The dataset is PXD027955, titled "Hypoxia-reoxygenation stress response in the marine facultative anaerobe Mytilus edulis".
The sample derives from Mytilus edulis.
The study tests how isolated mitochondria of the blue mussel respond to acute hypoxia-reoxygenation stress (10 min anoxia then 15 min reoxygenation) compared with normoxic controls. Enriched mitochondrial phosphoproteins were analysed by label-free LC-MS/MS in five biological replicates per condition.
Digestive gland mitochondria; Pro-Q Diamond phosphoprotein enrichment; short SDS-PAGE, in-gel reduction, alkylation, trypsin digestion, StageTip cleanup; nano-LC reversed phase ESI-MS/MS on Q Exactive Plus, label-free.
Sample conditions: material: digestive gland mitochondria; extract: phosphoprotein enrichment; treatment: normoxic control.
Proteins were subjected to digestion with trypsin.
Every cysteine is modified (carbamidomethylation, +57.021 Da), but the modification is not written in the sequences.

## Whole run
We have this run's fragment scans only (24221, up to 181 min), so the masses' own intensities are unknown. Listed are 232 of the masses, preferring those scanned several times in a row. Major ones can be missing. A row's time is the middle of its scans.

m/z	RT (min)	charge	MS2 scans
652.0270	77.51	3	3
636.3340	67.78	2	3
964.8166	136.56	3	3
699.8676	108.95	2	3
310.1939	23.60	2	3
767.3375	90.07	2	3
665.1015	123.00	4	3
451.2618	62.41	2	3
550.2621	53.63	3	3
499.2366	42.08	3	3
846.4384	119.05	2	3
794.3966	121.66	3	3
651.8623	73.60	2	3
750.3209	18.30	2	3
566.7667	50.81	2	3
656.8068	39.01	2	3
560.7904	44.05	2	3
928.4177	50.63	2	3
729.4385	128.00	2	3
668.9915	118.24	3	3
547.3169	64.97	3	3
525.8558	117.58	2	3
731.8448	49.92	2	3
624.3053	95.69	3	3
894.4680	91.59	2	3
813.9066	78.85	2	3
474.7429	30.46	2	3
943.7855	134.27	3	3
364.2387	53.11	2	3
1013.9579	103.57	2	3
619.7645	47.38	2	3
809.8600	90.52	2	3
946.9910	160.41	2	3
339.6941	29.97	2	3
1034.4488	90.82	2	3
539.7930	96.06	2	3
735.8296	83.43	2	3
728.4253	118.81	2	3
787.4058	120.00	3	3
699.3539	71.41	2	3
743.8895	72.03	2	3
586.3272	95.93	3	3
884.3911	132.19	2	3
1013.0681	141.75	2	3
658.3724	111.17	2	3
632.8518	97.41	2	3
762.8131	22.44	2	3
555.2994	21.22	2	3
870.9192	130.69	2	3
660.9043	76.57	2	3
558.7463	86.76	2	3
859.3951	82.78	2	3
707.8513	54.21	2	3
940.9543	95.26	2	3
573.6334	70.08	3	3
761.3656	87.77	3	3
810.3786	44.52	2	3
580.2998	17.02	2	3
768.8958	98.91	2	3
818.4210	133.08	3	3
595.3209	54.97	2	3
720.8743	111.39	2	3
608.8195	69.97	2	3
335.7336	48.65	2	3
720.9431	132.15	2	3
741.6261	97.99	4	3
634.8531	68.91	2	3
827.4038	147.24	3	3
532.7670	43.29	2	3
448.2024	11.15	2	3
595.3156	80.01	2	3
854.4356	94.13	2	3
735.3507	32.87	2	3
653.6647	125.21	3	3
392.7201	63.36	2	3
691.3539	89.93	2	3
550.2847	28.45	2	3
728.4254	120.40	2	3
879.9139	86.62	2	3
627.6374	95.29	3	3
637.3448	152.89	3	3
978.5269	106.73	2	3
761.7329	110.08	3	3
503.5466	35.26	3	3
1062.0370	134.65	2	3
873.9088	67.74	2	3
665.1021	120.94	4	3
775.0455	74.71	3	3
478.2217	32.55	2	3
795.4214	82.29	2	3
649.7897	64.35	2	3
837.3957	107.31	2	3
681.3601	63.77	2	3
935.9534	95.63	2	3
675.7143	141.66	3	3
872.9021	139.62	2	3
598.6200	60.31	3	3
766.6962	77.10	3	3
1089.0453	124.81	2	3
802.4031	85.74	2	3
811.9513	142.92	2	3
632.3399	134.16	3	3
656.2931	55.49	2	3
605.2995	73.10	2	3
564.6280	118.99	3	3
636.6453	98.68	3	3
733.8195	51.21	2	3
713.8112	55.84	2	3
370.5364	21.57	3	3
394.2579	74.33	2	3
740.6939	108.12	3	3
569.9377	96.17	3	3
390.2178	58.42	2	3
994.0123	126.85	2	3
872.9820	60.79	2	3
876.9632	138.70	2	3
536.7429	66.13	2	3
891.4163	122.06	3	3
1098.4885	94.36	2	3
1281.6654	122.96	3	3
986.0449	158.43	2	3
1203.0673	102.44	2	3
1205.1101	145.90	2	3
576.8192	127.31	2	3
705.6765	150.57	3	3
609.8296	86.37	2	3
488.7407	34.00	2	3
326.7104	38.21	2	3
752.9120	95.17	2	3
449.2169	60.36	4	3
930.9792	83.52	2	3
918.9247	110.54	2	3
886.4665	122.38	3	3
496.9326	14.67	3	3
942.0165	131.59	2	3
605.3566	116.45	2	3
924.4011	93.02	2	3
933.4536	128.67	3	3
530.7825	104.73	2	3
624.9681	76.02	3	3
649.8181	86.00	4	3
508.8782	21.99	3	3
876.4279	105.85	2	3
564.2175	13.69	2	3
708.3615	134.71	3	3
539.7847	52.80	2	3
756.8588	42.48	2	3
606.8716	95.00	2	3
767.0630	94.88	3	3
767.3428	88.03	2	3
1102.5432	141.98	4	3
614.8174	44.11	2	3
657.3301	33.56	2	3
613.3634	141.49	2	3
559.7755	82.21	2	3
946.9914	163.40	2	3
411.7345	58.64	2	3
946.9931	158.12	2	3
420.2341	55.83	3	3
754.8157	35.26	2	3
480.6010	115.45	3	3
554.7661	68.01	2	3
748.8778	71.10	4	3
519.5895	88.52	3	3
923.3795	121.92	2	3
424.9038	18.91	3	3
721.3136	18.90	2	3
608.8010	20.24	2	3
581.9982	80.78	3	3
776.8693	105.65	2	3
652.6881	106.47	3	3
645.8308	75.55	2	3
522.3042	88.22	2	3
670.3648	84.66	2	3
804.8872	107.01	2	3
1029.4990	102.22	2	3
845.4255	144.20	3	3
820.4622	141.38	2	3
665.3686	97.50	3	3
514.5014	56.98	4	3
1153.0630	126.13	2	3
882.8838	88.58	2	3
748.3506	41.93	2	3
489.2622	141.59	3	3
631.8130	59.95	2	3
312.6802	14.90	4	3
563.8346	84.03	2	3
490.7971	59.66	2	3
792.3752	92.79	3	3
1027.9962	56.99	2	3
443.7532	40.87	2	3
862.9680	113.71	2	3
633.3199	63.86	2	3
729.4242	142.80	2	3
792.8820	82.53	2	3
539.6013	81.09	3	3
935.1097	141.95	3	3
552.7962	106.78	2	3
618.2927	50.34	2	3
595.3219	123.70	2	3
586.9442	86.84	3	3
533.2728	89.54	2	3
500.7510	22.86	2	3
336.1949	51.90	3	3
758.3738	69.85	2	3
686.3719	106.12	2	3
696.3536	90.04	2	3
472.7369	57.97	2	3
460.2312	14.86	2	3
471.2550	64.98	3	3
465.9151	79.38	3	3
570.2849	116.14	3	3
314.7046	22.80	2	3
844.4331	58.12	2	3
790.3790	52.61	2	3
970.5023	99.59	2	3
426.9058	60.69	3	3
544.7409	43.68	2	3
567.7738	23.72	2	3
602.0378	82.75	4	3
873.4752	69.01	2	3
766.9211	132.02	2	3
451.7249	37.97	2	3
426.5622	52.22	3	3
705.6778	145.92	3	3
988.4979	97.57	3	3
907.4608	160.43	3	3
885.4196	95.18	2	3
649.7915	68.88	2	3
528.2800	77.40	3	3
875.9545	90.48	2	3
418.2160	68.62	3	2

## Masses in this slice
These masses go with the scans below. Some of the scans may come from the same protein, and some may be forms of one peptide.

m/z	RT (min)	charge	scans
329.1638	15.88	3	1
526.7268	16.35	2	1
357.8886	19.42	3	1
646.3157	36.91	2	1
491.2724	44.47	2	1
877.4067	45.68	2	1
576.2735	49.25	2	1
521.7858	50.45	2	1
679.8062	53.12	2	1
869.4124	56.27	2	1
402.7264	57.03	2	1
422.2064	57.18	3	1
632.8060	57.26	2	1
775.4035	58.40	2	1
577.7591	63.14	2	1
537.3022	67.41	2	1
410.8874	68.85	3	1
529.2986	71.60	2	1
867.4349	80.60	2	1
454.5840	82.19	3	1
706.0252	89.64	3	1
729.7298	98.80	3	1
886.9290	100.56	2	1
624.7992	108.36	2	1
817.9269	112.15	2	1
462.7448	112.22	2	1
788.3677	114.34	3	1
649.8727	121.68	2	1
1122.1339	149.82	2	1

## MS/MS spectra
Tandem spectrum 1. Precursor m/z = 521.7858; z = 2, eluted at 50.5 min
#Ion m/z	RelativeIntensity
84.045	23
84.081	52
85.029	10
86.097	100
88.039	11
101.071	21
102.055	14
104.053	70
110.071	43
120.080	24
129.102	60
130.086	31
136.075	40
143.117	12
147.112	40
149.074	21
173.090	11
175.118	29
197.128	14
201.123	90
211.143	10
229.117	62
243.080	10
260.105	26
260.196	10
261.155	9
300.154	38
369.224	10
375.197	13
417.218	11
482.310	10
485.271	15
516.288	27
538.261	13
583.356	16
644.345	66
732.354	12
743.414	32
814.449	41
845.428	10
Plausible peptides:
  DLAVQVQNR (0.99)
Protein: Uncharacterized protein (MEDL_5841, A0A8S3Q503)
Assignments:
* 84.045 = imm. Q-NH3
* 86.097 = imm. L/I
* 88.039 = a1
* 101.071 = imm. Q
* 175.118 = y1
* 201.123 = a2
* 229.117 = b2
* 300.154 = b3
* 417.218 = y3
* 516.288 = y4
* 644.345 = y5
* 743.414 = y6
* 814.449 = y7

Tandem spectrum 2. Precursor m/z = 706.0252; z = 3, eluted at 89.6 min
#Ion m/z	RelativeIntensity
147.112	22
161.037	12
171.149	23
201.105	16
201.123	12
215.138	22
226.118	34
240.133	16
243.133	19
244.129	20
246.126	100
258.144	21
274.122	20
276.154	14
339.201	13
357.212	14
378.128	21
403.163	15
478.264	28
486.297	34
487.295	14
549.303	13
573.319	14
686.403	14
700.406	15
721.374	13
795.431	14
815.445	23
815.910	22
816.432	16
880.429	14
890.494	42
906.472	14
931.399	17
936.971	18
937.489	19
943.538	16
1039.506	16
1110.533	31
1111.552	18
Plausible peptides:
  DKLESQN(+0.98)DLEKELSPLEK (0.70)
  DKLESQ(+0.98)NDLEKELSPLEK (0.25)
The fragments leave the site open.
Protein: TOM70 (MEDL_47691, A0A8S3TN41)
Assignments (top candidate):
* 147.112 = y1
* 226.118 = b2-H2O
* 244.129 = b2
* 258.144 = y2-H2O
* 276.154 = y2
* 339.201 = b3-H2O
* 357.212 = b3
* 486.297 = y4
* 573.319 = y5
* 686.403 = y6
* 815.445 = y7
* 880.429 = y15^2
* 931.399 = b8
* 936.971 = y16^2
* 943.538 = y8

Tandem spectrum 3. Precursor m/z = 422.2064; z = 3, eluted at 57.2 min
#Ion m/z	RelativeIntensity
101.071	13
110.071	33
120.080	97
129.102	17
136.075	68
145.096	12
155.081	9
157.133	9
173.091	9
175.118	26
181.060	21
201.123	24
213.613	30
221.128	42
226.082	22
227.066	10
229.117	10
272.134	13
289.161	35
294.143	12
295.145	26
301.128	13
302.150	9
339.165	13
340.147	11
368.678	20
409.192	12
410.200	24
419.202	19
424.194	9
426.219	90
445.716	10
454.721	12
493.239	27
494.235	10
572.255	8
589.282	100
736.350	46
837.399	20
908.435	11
Plausible peptides:
  QDLATFYHNR (0.99)
Protein: TOM70 (MEDL_47691, A0A8S3TN41)
Assignments:
* 101.071 = a1
* 110.071 = imm. H
* 120.080 = imm. F
* 136.075 = imm. Y
* 145.096 = internal AT-CO
* 155.081 = internal AT-H2O
* 173.091 = internal AT
* 175.118 = y1
* 201.123 = internal DL-CO
* 213.613 = y3^2
* 226.082 = b2-H2O
* 227.066 = b2-NH3
* 229.117 = internal DL
* 272.134 = y2-NH3
* 289.161 = y2
* 295.145 = y4^2
* 301.128 = internal YH
* 339.165 = b3-H2O
* 340.147 = b3-NH3
* 368.678 = y5^2
* 409.192 = y3-NH3
* 410.200 = b4-H2O
* 419.202 = y6^2
* 426.219 = y3
* 445.716 = y7-H2O^2
* 454.721 = y7^2
* 572.255 = y4-NH3
* 589.282 = y4
* 736.350 = y5
* 837.399 = y6
* 908.435 = y7

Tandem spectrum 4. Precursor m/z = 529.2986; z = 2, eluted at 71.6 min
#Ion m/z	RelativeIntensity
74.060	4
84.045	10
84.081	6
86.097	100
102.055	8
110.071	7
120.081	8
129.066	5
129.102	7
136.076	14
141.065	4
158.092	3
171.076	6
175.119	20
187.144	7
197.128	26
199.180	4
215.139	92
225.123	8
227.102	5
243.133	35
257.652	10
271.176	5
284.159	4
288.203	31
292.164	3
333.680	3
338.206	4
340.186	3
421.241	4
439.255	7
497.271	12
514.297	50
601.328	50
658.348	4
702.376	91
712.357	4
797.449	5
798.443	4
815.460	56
Plausible peptides:
  ELLTSPELR (0.99)
Protein: SLC2A1 (MEDL_19774, A0A8S3RGE2)
Assignments:
* 74.060 = imm. T
* 84.045 = imm. E-H2O
* 86.097 = imm. L/I
* 102.055 = a1
* 158.092 = y1-NH3
* 175.119 = y1
* 215.139 = a2
* 225.123 = b2-H2O
* 227.102 = internal PE
* 243.133 = b2
* 257.652 = y4^2
* 271.176 = y2-NH3
* 288.203 = y2
* 292.164 = y5-H2O^2
* 338.206 = b3-H2O
* 340.186 = internal PEL
* 439.255 = b4-H2O
* 497.271 = y4-NH3
* 514.297 = y4
* 601.328 = y5
* 702.376 = y6
* 797.449 = y7-H2O
* 815.460 = y7

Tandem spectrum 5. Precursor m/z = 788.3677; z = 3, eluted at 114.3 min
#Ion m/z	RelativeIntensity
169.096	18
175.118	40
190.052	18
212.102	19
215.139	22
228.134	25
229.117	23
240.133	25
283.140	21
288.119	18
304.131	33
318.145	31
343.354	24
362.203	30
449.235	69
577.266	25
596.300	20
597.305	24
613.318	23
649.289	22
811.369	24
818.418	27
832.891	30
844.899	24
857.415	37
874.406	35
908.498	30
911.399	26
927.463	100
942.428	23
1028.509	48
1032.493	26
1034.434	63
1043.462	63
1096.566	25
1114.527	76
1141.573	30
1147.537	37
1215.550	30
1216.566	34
Plausible peptides:
  M(+15.99)GVADRLDCITADANFFSTNK via the M+1 peak (0.99)
Protein: Uncharacterized protein (MEDL_50208, A0A8S3TVX0)
Assignments:
* 228.134 = internal GVA
* 240.133 = b3-CH4SO
* 288.119 = internal TAD
* 304.131 = b3
* 362.203 = y3
* 449.235 = y4
* 596.300 = y5
* 597.305 = y5 13C
* 857.415 = y7
* 874.406 = b8
* 1034.434 = b9
* 1043.462 = y9
* 1114.527 = y10
* 1147.537 = b10
* 1215.550 = y11

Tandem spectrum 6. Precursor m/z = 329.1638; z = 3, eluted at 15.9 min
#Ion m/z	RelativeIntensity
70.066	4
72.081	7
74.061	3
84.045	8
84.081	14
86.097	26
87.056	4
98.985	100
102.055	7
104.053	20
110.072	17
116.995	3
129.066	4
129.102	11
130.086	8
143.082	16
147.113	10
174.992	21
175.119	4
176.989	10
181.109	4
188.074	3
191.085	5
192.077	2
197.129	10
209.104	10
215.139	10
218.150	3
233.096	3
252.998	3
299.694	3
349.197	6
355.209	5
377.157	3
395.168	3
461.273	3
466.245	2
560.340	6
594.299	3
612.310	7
Plausible peptides:
  MEIEQHAK (0.99)
Protein: RP-L37Ae (MEDL_45398, A0A8S3TN05)
Assignments:
* 74.061 = y1^2
* 84.045 = imm. E-H2O
* 84.081 = imm. K-NH3
* 86.097 = imm. L/I
* 102.055 = imm. E
* 104.053 = imm. M
* 110.072 = imm. H
* 129.102 = y1-H2O
* 130.086 = y1-NH3
* 147.113 = y1
* 218.150 = y2
* 233.096 = a2
* 355.209 = y3
* 377.157 = internal EQH-H2O
* 395.168 = internal EQH
* 466.245 = y4-NH3
* 594.299 = y5-H2O
* 612.310 = y5

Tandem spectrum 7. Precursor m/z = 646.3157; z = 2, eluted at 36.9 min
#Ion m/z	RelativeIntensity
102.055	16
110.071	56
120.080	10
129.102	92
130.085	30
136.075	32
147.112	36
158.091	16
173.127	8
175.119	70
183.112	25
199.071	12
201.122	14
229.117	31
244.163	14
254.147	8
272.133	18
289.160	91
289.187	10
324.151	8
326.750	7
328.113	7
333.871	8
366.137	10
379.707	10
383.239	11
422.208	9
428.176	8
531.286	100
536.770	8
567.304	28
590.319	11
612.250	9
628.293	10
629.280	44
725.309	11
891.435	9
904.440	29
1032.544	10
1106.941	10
Plausible peptides: unknown

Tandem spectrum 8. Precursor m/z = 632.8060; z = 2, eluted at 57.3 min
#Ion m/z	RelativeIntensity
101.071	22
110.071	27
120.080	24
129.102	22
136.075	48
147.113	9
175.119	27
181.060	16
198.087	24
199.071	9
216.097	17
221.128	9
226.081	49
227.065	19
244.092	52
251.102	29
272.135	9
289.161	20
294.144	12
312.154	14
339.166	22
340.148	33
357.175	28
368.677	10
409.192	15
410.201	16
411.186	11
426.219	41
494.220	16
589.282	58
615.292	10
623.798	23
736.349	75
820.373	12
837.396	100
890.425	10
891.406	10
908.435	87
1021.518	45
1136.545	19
The same neutral mass as scan 3, in a different charge state and at about the same time. Recurring here: scan 3's y1, y2, y3, y4, y5, y5^2, y6 and y7.
Plausible peptides:
  QDLATFYHNR (0.99)
Protein: TOM70 (MEDL_47691, A0A8S3TN41)
Assignments:
* 101.071 = a1
* 110.071 = imm. H
* 120.080 = imm. F
* 136.075 = imm. Y
* 175.119 = y1
* 216.097 = a2
* 226.081 = b2-H2O
* 227.065 = b2-NH3
* 244.092 = b2
* 272.135 = y2-NH3
* 289.161 = y2
* 339.166 = b3-H2O
* 340.148 = b3-NH3
* 357.175 = b3
* 368.677 = y5^2
* 409.192 = y3-NH3
* 410.201 = b4-H2O
* 411.186 = b4-NH3
* 426.219 = y3
* 589.282 = y4
* 623.798 = precursor-H2O^2
* 736.349 = y5
* 820.373 = y6-NH3
* 837.396 = y6
* 890.425 = y7-H2O
* 891.406 = y7-NH3
* 908.435 = y7
* 1021.518 = y8
* 1136.545 = y9

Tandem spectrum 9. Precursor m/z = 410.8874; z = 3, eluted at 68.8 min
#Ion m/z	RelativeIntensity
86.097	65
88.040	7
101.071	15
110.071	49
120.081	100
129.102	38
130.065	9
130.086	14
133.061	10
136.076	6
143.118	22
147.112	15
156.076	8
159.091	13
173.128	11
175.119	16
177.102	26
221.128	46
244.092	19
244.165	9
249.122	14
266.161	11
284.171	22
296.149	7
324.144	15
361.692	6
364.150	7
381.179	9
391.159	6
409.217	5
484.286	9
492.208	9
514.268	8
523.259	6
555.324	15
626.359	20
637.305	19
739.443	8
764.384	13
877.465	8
Plausible peptides:
  TFDQIAASIHK (0.99)
Protein: SLC2A1 (MEDL_19774, A0A8S3RGE2)
Assignments:
* 86.097 = imm. L/I
* 88.040 = imm. D
* 101.071 = imm. Q
* 110.071 = imm. H
* 120.081 = imm. F
* 129.102 = y1-H2O
* 130.086 = y1-NH3
* 147.112 = y1
* 221.128 = a2
* 244.092 = internal DQ
* 249.122 = b2
* 266.161 = y2-H2O
* 284.171 = y2
* 364.150 = b3
* 391.159 = internal FDQ
* 409.217 = internal ASIH
* 484.286 = y4
* 492.208 = b4
* 555.324 = y5
* 626.359 = y6
* 739.443 = y7

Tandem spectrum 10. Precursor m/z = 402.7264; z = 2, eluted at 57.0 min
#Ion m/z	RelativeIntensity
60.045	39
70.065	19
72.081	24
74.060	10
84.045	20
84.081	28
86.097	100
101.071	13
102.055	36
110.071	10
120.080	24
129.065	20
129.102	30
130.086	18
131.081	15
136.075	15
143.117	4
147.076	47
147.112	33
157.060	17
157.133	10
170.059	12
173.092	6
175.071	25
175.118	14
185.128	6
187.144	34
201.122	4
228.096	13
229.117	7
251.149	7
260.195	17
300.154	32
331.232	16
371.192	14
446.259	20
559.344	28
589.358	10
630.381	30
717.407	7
Plausible peptides:
  SSALDALK (0.99)
Protein: Band 7 domain-containing protein (MEDL_65999, A0A8S3VE92)
Assignments:
* 60.045 = a1
* 84.081 = imm. K-NH3
* 86.097 = imm. L/I
* 129.102 = y1-H2O
* 130.086 = y1-NH3
* 147.076 = a2
* 147.112 = y1
* 157.060 = b2-H2O
* 157.133 = internal AL-CO
* 175.071 = b2
* 185.128 = internal AL
* 201.122 = internal LD-CO
* 228.096 = b3-H2O
* 229.117 = internal LD
* 260.195 = y2
* 300.154 = internal ALD
* 331.232 = y3
* 371.192 = internal ALDA
* 446.259 = y4
* 559.344 = y5
* 630.381 = y6
* 717.407 = y7

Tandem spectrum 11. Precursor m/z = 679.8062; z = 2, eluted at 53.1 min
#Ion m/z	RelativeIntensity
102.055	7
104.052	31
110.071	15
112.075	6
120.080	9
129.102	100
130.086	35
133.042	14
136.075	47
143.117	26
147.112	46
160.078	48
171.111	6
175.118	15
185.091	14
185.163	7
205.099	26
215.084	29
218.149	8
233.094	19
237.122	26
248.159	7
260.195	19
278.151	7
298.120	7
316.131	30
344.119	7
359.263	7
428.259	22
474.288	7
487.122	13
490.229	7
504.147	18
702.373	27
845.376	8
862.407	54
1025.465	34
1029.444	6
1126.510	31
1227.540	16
Plausible peptides:
  MTTYCNNDVLK (0.99)
Protein: PIK3CA_B_D (MEDL_61433, A0A8S3V4B9)
Assignments:
* 104.052 = imm. M
* 129.102 = y1-H2O
* 130.086 = y1-NH3
* 133.042 = imm. C(cam)
* 136.075 = imm. Y
* 147.112 = y1
* 205.099 = a2
* 215.084 = b2-H2O
* 233.094 = b2
* 260.195 = y2
* 316.131 = b3-H2O
* 344.119 = internal NND
* 359.263 = y3
* 474.288 = y4
* 504.147 = internal CNND
* 702.373 = y6
* 845.376 = y7-NH3
* 862.407 = y7
* 1025.465 = y8
* 1126.510 = y9

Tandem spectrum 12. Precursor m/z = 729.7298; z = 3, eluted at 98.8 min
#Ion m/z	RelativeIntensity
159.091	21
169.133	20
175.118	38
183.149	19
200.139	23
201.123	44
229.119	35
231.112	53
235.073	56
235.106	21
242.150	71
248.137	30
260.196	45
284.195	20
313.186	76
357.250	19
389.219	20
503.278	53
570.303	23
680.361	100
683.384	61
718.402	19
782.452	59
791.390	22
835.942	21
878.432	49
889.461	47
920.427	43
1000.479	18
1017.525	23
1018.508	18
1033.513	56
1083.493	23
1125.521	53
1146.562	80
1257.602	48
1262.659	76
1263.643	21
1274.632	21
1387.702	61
Plausible peptides:
  QFIQALVLQEQNEEEKLK (0.90)
Protein: Band 7 domain-containing protein (MEDL_65999, A0A8S3VE92)
Assignments:
* 248.137 = a2
* 260.196 = y2
* 284.195 = internal ALV
* 313.186 = internal IQA
* 389.219 = b3
* 570.303 = b5-H2O
* 683.384 = b6-H2O
* 782.452 = b7-H2O
* 835.942 = y14^2
* 889.461 = y7
* 1000.479 = y8-NH3
* 1017.525 = y8
* 1146.562 = y9
* 1257.602 = y10-NH3
* 1274.632 = y10
* 1387.702 = y11

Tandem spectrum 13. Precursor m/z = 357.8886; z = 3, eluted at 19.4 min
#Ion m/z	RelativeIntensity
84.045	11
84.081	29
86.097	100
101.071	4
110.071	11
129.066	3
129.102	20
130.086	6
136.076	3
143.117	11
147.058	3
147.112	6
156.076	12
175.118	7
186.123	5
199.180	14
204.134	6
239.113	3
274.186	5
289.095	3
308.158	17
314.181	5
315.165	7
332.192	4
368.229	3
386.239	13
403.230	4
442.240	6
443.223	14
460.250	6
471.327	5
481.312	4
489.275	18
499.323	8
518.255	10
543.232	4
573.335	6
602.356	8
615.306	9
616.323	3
Plausible peptides:
  KGSILIQQGK (0.99)
Protein: TOM70 (MEDL_47691, A0A8S3TN41)
Assignments:
* 84.045 = imm. Q-NH3
* 84.081 = imm. K-NH3
* 86.097 = imm. L/I
* 101.071 = imm. Q
* 129.102 = y1-H2O
* 130.086 = y1-NH3
* 147.112 = y1
* 186.123 = b2
* 204.134 = y2
* 314.181 = y3-H2O
* 315.165 = y3-NH3
* 332.192 = y3
* 368.229 = b4-H2O
* 386.239 = b4
* 442.240 = y4-H2O
* 443.223 = y4-NH3
* 460.250 = y4
* 471.327 = a5
* 481.312 = b5-H2O
* 499.323 = b5
* 573.335 = y5

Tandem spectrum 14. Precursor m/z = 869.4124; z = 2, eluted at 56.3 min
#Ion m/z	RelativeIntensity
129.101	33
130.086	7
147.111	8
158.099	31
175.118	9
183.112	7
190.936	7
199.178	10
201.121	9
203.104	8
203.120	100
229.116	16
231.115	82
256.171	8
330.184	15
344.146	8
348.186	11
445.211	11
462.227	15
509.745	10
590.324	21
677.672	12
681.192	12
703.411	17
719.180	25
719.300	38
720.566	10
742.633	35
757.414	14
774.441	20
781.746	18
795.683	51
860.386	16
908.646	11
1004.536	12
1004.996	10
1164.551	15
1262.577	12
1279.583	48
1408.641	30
Plausible peptides:
  MVVEDCTEALKNNSK (0.99)
Protein: TOM70 (MEDL_47691, A0A8S3TN41)
Assignments:
* 129.101 = y1-H2O
* 130.086 = y1-NH3
* 147.111 = y1
* 201.121 = internal VE-CO
* 203.120 = a2
* 229.116 = internal VE
* 231.115 = b2
* 330.184 = b3
* 344.146 = internal VED
* 348.186 = y3
* 445.211 = y4-NH3
* 462.227 = y4
* 590.324 = y5
* 703.411 = y6
* 757.414 = y7-NH3
* 774.441 = y7
* 860.386 = precursor-H2O^2
* 1004.536 = y9
* 1164.551 = y10
* 1262.577 = y11-NH3
* 1279.583 = y11
* 1408.641 = y12

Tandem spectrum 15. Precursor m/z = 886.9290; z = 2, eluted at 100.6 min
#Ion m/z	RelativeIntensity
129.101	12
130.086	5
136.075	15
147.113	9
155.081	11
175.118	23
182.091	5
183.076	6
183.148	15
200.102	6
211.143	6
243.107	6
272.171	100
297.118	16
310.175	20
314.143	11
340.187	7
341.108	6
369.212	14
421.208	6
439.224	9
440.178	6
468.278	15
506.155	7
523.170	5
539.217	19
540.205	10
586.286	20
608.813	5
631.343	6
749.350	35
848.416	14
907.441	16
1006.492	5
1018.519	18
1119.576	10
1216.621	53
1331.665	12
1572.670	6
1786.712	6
Plausible peptides:
  QANQDPTGLVYFEYK (0.99)
Protein: PIK3CA_B_D (MEDL_61433, A0A8S3V4B9)
Assignments:
* 129.101 = y1-H2O
* 130.086 = y1-NH3
* 136.075 = imm. Y
* 147.113 = y1
* 182.091 = b2-H2O
* 183.076 = b2-NH3
* 200.102 = b2
* 243.107 = internal NQ
* 297.118 = b3-NH3
* 310.175 = y2
* 314.143 = b3
* 369.212 = internal PTGL
* 421.208 = y3-H2O
* 439.224 = y3
* 440.178 = internal YFE
* 468.278 = internal PTGLV
* 539.217 = b5-H2O
* 540.205 = b5-NH3
* 586.286 = y4
* 608.813 = y10^2
* 631.343 = internal PTGLVY
* 749.350 = y5
* 848.416 = y6
* 1006.492 = b10-H2O
* 1018.519 = y8
* 1119.576 = y9
* 1216.621 = y10

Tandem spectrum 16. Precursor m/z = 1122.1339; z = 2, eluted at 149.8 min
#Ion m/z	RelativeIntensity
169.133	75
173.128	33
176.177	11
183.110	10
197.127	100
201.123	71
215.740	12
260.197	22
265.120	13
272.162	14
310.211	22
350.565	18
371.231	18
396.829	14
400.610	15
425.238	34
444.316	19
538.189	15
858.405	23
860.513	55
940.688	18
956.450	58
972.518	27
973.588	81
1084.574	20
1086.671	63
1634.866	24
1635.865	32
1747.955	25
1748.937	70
Plausible peptides: no peptide assigned

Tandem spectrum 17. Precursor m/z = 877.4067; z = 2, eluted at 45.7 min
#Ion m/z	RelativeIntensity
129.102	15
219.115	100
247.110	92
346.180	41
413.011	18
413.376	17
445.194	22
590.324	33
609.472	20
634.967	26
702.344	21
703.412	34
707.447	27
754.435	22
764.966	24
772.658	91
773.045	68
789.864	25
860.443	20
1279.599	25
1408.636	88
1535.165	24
Against scan 14, the neutral mass is about 15.99 Da heavier. Shared peaks include scan 14's y5, y6, y11 and y12. Moved by the same mass: scan 14's b2 to 247.110, b3 to 346.180.
Plausible peptides:
  M(+15.99)VVEDCTEALKNNSK (0.90)
Protein: TOM70 (MEDL_47691, A0A8S3TN41)
Assignments:
* 129.102 = y1-H2O
* 219.115 = a2
* 247.110 = b2
* 346.180 = b3
* 590.324 = y5
* 703.412 = y6
* 1279.599 = y11
* 1408.636 = y12

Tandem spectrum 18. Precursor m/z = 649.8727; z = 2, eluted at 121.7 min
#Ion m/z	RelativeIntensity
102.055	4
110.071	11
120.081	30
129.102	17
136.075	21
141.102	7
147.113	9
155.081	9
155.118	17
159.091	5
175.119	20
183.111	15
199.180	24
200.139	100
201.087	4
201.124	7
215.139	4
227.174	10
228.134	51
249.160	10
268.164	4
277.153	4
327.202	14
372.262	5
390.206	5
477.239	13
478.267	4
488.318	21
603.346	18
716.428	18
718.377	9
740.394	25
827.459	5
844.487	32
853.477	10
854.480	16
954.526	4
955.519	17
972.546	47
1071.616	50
Plausible peptides:
  NIVQQLDSILR (0.99)
Protein: PIK3CA_B_D (MEDL_61433, A0A8S3V4B9)
Assignments:
* 175.119 = y1
* 183.111 = internal SI-H2O
* 199.180 = internal IL-CO
* 200.139 = a2
* 201.124 = internal SI
* 227.174 = internal IL
* 228.134 = b2
* 327.202 = b3
* 478.267 = y8-NH3^2
* 488.318 = y4
* 603.346 = y5
* 716.428 = y6
* 827.459 = y7-NH3
* 844.487 = y7
* 954.526 = y8-H2O
* 955.519 = y8-NH3
* 972.546 = y8
* 1071.616 = y9

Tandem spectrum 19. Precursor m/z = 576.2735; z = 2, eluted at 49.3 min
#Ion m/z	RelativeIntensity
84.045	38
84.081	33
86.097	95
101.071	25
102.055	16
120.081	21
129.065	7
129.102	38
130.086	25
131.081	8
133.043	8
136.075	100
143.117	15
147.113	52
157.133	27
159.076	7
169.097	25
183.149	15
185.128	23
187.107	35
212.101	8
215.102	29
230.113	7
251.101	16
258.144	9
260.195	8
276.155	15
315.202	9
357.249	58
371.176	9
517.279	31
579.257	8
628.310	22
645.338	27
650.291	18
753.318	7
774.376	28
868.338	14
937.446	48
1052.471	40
Plausible peptides:
  VDYEQCPIK (0.99)
Protein: non-specific serine/threonine protein kinase (MEDL_32996, A0A8S3SMZ9)
Assignments:
* 84.045 = imm. E-H2O
* 84.081 = imm. K-NH3
* 86.097 = imm. L/I
* 101.071 = imm. Q
* 102.055 = imm. E
* 129.102 = y1-H2O
* 130.086 = y1-NH3
* 133.043 = imm. C(cam)
* 136.075 = imm. Y
* 147.113 = y1
* 187.107 = a2
* 215.102 = b2
* 260.195 = y2
* 357.249 = y3
* 371.176 = internal CPI
* 517.279 = y4
* 628.310 = y5-NH3
* 645.338 = y5
* 774.376 = y6
* 937.446 = y7
* 1052.471 = y8

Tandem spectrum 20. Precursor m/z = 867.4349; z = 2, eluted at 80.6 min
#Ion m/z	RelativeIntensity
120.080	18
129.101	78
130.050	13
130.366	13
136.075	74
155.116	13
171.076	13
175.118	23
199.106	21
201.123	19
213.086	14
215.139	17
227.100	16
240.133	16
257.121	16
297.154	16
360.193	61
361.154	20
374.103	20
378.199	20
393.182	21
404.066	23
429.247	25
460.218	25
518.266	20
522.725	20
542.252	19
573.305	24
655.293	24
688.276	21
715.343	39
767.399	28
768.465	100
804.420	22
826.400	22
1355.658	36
Plausible peptides:
  TLMNICERVVVEDR (0.75)
  none of these (0.25)
Protein: Protein phosphatase (MEDL_1271, A0A8S3PQX3), if the peptide is right
Assignments:
* 175.118 = y1
* 215.139 = b2
* 460.218 = b4
* 573.305 = b5

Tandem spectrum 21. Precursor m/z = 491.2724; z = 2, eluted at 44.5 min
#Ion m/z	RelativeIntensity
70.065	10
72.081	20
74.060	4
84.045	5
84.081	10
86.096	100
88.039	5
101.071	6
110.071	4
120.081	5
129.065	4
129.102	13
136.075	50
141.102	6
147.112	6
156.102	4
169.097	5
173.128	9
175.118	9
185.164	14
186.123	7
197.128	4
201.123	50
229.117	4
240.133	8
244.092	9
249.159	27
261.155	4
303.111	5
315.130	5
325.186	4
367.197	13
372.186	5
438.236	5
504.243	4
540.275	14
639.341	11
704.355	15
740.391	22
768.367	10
Plausible peptides:
  GAITVYTTR (0.99)
Protein: Band 7 domain-containing protein (MEDL_65999, A0A8S3VE92)
Assignments:
* 72.081 = imm. V
* 74.060 = imm. T
* 86.096 = imm. L/I
* 101.071 = a2
* 129.065 = b2
* 136.075 = imm. Y
* 173.128 = internal TV-CO
* 175.118 = y1
* 201.123 = internal TV
* 325.186 = b4-H2O
* 540.275 = y4
* 639.341 = y5
* 740.391 = y6

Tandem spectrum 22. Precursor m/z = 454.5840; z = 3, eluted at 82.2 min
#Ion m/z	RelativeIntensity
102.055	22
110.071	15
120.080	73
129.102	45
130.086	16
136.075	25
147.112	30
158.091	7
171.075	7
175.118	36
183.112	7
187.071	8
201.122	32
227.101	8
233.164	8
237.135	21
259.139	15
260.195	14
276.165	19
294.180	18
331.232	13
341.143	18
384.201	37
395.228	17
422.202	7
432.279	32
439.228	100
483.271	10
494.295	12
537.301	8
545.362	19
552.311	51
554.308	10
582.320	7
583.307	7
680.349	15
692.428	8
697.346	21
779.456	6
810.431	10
Plausible peptides:
  DLKPENLLYTR (0.99)
Protein: non-specific serine/threonine protein kinase (MEDL_32996, A0A8S3SMZ9)
Assignments:
* 102.055 = imm. E
* 136.075 = imm. Y
* 158.091 = y1-NH3
* 175.118 = y1
* 201.122 = a2
* 227.101 = internal PE
* 259.139 = y2-NH3
* 276.165 = y2
* 341.143 = internal PEN
* 422.202 = y3-NH3
* 439.228 = y3
* 552.311 = y4
* 583.307 = b5
* 697.346 = b6
* 810.431 = b7
Probably mixed in: VHFVAEGEVTFK [z=3] - y1 147.112, b2 237.135, y2 294.180, b3 384.201, y3 395.228, b4 483.271, y4 494.295, b5 554.308

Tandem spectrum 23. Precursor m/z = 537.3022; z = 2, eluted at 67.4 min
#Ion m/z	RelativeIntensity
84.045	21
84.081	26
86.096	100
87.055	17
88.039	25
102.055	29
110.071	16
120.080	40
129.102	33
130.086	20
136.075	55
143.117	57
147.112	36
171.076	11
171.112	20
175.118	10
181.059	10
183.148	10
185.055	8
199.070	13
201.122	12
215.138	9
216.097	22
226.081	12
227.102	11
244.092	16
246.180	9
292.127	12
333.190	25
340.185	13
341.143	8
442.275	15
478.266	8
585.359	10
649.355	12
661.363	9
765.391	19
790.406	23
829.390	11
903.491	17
Plausible peptides:
  AVIEQTVWK (0.99)
Protein: Band 7 domain-containing protein (MEDL_65999, A0A8S3VE92)
Assignments:
* 84.045 = imm. E-H2O
* 84.081 = imm. K-NH3
* 86.096 = imm. L/I
* 102.055 = imm. E
* 129.102 = y1-H2O
* 130.086 = y1-NH3
* 143.117 = a2
* 147.112 = y1
* 171.112 = b2
* 333.190 = y2
* 661.363 = y5
* 790.406 = y6
* 903.491 = y7

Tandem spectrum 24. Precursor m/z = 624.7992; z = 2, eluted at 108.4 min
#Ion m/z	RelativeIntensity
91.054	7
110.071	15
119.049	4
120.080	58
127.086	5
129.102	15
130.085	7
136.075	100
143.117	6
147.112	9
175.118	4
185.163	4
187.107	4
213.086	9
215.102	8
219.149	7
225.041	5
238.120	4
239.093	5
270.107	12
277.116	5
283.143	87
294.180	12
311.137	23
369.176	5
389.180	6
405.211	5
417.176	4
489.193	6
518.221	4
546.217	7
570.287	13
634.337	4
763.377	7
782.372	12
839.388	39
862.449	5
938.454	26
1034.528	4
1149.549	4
Plausible peptides:
  YFVGPDFEFK (0.99)
Protein: Band 7 domain-containing protein (MEDL_65999, A0A8S3VE92)
Assignments:
* 120.080 = imm. F
* 129.102 = y1-H2O
* 130.085 = y1-NH3
* 136.075 = imm. Y
* 147.112 = y1
* 213.086 = internal PD
* 270.107 = internal GPD
* 277.116 = internal FE
* 283.143 = a2
* 294.180 = y2
* 311.137 = b2
* 369.176 = internal VGPD
* 405.211 = y3-H2O
* 417.176 = internal GPDF
* 489.193 = internal PDFE
* 570.287 = y4
* 782.372 = y6
* 839.388 = y7
* 938.454 = y8

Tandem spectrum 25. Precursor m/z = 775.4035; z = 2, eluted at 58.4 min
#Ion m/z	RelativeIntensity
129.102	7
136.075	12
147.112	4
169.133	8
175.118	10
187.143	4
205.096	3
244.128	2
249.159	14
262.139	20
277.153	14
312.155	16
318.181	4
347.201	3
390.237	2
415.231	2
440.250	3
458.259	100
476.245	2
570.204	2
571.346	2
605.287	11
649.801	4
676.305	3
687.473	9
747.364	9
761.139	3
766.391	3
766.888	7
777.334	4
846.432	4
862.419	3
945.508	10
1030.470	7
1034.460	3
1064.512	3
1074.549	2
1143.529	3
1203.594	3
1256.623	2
Plausible peptides:
  YLLINRGDEETAR (0.99)
Protein: SLC2A1 (MEDL_19774, A0A8S3RGE2)
Assignments:
* 136.075 = imm. Y
* 175.118 = y1
* 249.159 = a2
* 277.153 = b2
* 347.201 = y3
* 390.237 = b3
* 476.245 = y4
* 605.287 = y5
* 766.391 = precursor-H2O^2
* 766.888 = precursor-NH3^2
* 777.334 = y7
* 945.508 = b8
* 1074.549 = b9
* 1143.529 = y10-NH3
* 1203.594 = b10
* 1256.623 = y11-NH3

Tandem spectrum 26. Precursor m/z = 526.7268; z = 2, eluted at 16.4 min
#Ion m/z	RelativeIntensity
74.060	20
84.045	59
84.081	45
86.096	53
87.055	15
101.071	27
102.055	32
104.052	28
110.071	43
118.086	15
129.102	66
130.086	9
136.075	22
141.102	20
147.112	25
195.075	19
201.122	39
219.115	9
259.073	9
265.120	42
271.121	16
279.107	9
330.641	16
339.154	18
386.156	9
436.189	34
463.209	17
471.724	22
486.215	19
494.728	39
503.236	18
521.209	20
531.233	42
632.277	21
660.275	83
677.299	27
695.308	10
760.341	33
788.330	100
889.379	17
Plausible peptides:
  MRNEEQM(+15.99)V (0.99)
Protein: non-specific serine/threonine protein kinase (MEDL_32996, A0A8S3SMZ9)
Assignments:
* 84.045 = imm. E-H2O
* 87.055 = imm. N
* 101.071 = imm. Q
* 102.055 = imm. E
* 104.052 = imm. M
* 118.086 = y1
* 201.122 = y2-CH4SO
* 265.120 = y2
* 271.121 = b2-NH3
* 330.641 = b5^2
* 386.156 = b6-NH3^2
* 494.728 = precursor-CH4SO^2
* 503.236 = a4
* 531.233 = b4
* 632.277 = a5
* 660.275 = b5
* 760.341 = a6
* 788.330 = b6

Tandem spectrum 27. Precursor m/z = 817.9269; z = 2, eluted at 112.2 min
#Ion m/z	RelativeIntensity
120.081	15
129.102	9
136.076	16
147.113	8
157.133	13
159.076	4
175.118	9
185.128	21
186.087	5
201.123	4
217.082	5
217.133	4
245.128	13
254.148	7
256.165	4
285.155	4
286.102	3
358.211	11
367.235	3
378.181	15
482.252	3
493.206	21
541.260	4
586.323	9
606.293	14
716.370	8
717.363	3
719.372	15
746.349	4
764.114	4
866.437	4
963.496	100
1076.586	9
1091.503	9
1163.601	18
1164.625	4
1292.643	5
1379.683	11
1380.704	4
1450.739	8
Plausible peptides:
  IAASESLPFLIDCAK (0.99)
Protein: IPO5 (MEDL_68270, A0A8S3VRB9)
Assignments:
* 120.081 = imm. F
* 129.102 = y1-H2O
* 147.113 = y1
* 157.133 = a2
* 159.076 = internal AS
* 185.128 = b2
* 201.123 = y2-NH3
* 217.082 = internal SE
* 217.133 = internal PF-CO
* 245.128 = internal PF
* 256.165 = b3
* 358.211 = internal LPF
* 378.181 = y3
* 482.252 = y8^2
* 493.206 = y4
* 541.260 = b6-H2O
* 586.323 = internal PFLID
* 606.293 = y5
* 717.363 = y13-NH3^2
* 719.372 = y6
* 746.349 = internal PFLIDC
* 866.437 = y7
* 963.496 = y8
* 1076.586 = y9
* 1163.601 = y10
* 1292.643 = y11
* 1379.683 = y12
* 1450.739 = y13

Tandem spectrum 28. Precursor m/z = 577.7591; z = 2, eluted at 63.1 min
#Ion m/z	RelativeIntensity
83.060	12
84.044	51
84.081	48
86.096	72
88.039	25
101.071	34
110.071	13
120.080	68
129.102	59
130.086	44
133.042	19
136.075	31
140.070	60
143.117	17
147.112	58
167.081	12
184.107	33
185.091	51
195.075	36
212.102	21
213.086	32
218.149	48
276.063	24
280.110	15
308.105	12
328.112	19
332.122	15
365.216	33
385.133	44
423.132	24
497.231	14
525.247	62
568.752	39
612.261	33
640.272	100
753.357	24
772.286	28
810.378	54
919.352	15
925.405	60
Plausible peptides:
  QTDGLDCFAK (0.99)
Protein: TOM70 (MEDL_47691, A0A8S3TN41)
Assignments:
* 84.044 = imm. Q-NH3
* 84.081 = imm. K-NH3
* 86.096 = imm. L/I
* 88.039 = imm. D
* 101.071 = a1
* 120.080 = imm. F
* 129.102 = y1-H2O
* 130.086 = y1-NH3
* 133.042 = imm. C(cam)
* 147.112 = y1
* 212.102 = b2-H2O
* 213.086 = b2-NH3
* 218.149 = y2
* 276.063 = internal DC
* 280.110 = internal CF-CO
* 308.105 = internal CF
* 328.112 = b3-NH3
* 365.216 = y3
* 385.133 = b4-NH3
* 423.132 = internal DCF
* 497.231 = b5-H2O
* 525.247 = y4
* 568.752 = precursor-H2O^2
* 612.261 = b6-H2O
* 640.272 = y5
* 753.357 = y6
* 772.286 = b7-H2O
* 810.378 = y7
* 919.352 = b8-H2O
* 925.405 = y8

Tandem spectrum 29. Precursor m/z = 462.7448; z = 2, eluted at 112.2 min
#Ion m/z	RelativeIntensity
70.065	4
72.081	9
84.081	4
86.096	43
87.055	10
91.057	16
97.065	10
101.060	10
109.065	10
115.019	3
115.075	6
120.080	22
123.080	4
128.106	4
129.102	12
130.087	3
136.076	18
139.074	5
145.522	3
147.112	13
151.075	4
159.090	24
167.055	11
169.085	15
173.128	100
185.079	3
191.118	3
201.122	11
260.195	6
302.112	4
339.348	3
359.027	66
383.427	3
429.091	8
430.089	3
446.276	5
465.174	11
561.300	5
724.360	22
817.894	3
Plausible peptides:
  SLYDWLK (0.99)
Protein: PIK3CA_B_D (MEDL_61433, A0A8S3V4B9)
Assignments:
* 84.081 = imm. K-NH3
* 86.096 = imm. L/I
* 129.102 = y1-H2O
* 130.087 = y1-NH3
* 136.076 = imm. Y
* 147.112 = y1
* 159.090 = imm. W
* 173.128 = a2
* 201.122 = b2
* 260.195 = y2
* 302.112 = internal DW
* 446.276 = y3
* 465.174 = internal YDW
* 561.300 = y4
* 724.360 = y5

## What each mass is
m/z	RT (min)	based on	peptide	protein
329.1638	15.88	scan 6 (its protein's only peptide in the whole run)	MEIEQHAK	RP-L37Ae (A0A8S3TN05) (rests on one peptide)
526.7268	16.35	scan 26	MRNEEQM(+15.99)V	non-specific serine/threonine protein kinase (A0A8S3SMZ9)
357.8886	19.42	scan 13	KGSILIQQGK	TOM70 (A0A8S3TN41)
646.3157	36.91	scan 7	unlabelled	-
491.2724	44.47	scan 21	GAITVYTTR	Band 7 domain-containing protein (A0A8S3VE92)
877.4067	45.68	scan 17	M(+15.99)VVEDCTEALKNNSK	TOM70 (A0A8S3TN41)
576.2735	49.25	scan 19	VDYEQCPIK	non-specific serine/threonine protein kinase (A0A8S3SMZ9)
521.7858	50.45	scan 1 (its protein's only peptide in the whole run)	DLAVQVQNR	Uncharacterized protein (A0A8S3Q503) (rests on one peptide)
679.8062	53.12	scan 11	MTTYCNNDVLK	PIK3CA_B_D (A0A8S3V4B9)
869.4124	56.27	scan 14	MVVEDCTEALKNNSK	TOM70 (A0A8S3TN41)
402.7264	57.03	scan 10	SSALDALK	Band 7 domain-containing protein (A0A8S3VE92)
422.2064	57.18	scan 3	QDLATFYHNR	TOM70 (A0A8S3TN41)
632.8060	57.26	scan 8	QDLATFYHNR	TOM70 (A0A8S3TN41)
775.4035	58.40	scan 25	YLLINRGDEETAR	SLC2A1 (A0A8S3RGE2)
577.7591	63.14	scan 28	QTDGLDCFAK	TOM70 (A0A8S3TN41)
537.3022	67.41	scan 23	AVIEQTVWK	Band 7 domain-containing protein (A0A8S3VE92)
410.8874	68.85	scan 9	TFDQIAASIHK	SLC2A1 (A0A8S3RGE2)
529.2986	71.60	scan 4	ELLTSPELR	SLC2A1 (A0A8S3RGE2)
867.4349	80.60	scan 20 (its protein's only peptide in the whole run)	TLMNICERVVVEDR (uncertain)	Protein phosphatase (A0A8S3PQX3), if the peptide is right (rests on one peptide)
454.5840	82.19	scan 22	DLKPENLLYTR	non-specific serine/threonine protein kinase (A0A8S3SMZ9)
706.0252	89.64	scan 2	DKLESQN(+0.98)DLEKELSPLEK (site uncertain)	TOM70 (A0A8S3TN41)
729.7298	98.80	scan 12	QFIQALVLQEQNEEEKLK	Band 7 domain-containing protein (A0A8S3VE92)
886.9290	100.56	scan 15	QANQDPTGLVYFEYK	PIK3CA_B_D (A0A8S3V4B9)
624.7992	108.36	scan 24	YFVGPDFEFK	Band 7 domain-containing protein (A0A8S3VE92)
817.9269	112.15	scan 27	IAASESLPFLIDCAK	IPO5 (A0A8S3VRB9)
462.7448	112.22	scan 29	SLYDWLK	PIK3CA_B_D (A0A8S3V4B9)
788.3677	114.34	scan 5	M(+15.99)GVADRLDCITADANFFSTNK via the M+1 peak	Uncharacterized protein (A0A8S3TVX0)
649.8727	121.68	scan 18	NIVQQLDSILR	PIK3CA_B_D (A0A8S3V4B9)
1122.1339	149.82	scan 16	unlabelled	-

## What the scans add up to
- Scans 2, 3, 8, 13, 14, 17 and 28: 5 peptides of TOM70 (MEDL_47691, A0A8S3TN41). These scans cover residues 17-34, 71-80, 92-106 and 291-310 of its 445 residues.
- Scans 4, 9 and 25: 3 peptides of SLC2A1 (MEDL_19774, A0A8S3RGE2). These scans cover residues 296-308, 344-352 and 551-561 of its 582 residues.
- Scans 10, 12, 21, 23 and 24: 5 peptides of Band 7 domain-containing protein (MEDL_65999, A0A8S3VE92). These scans cover residues 133-142, 198-214, 221-229 and 286-303 of its 410 residues.
- Scans 11, 15, 18 and 29: 4 peptides of PIK3CA_B_D (MEDL_61433, A0A8S3V4B9). These scans cover residues 149-174, 515-525 and 895-901 of its 1081 residues.
- Scans 19, 22 and 26: 3 peptides of non-specific serine/threonine protein kinase (MEDL_32996, A0A8S3SMZ9). These scans cover residues 145-155, 324-332 and 347-354 of its 354 residues.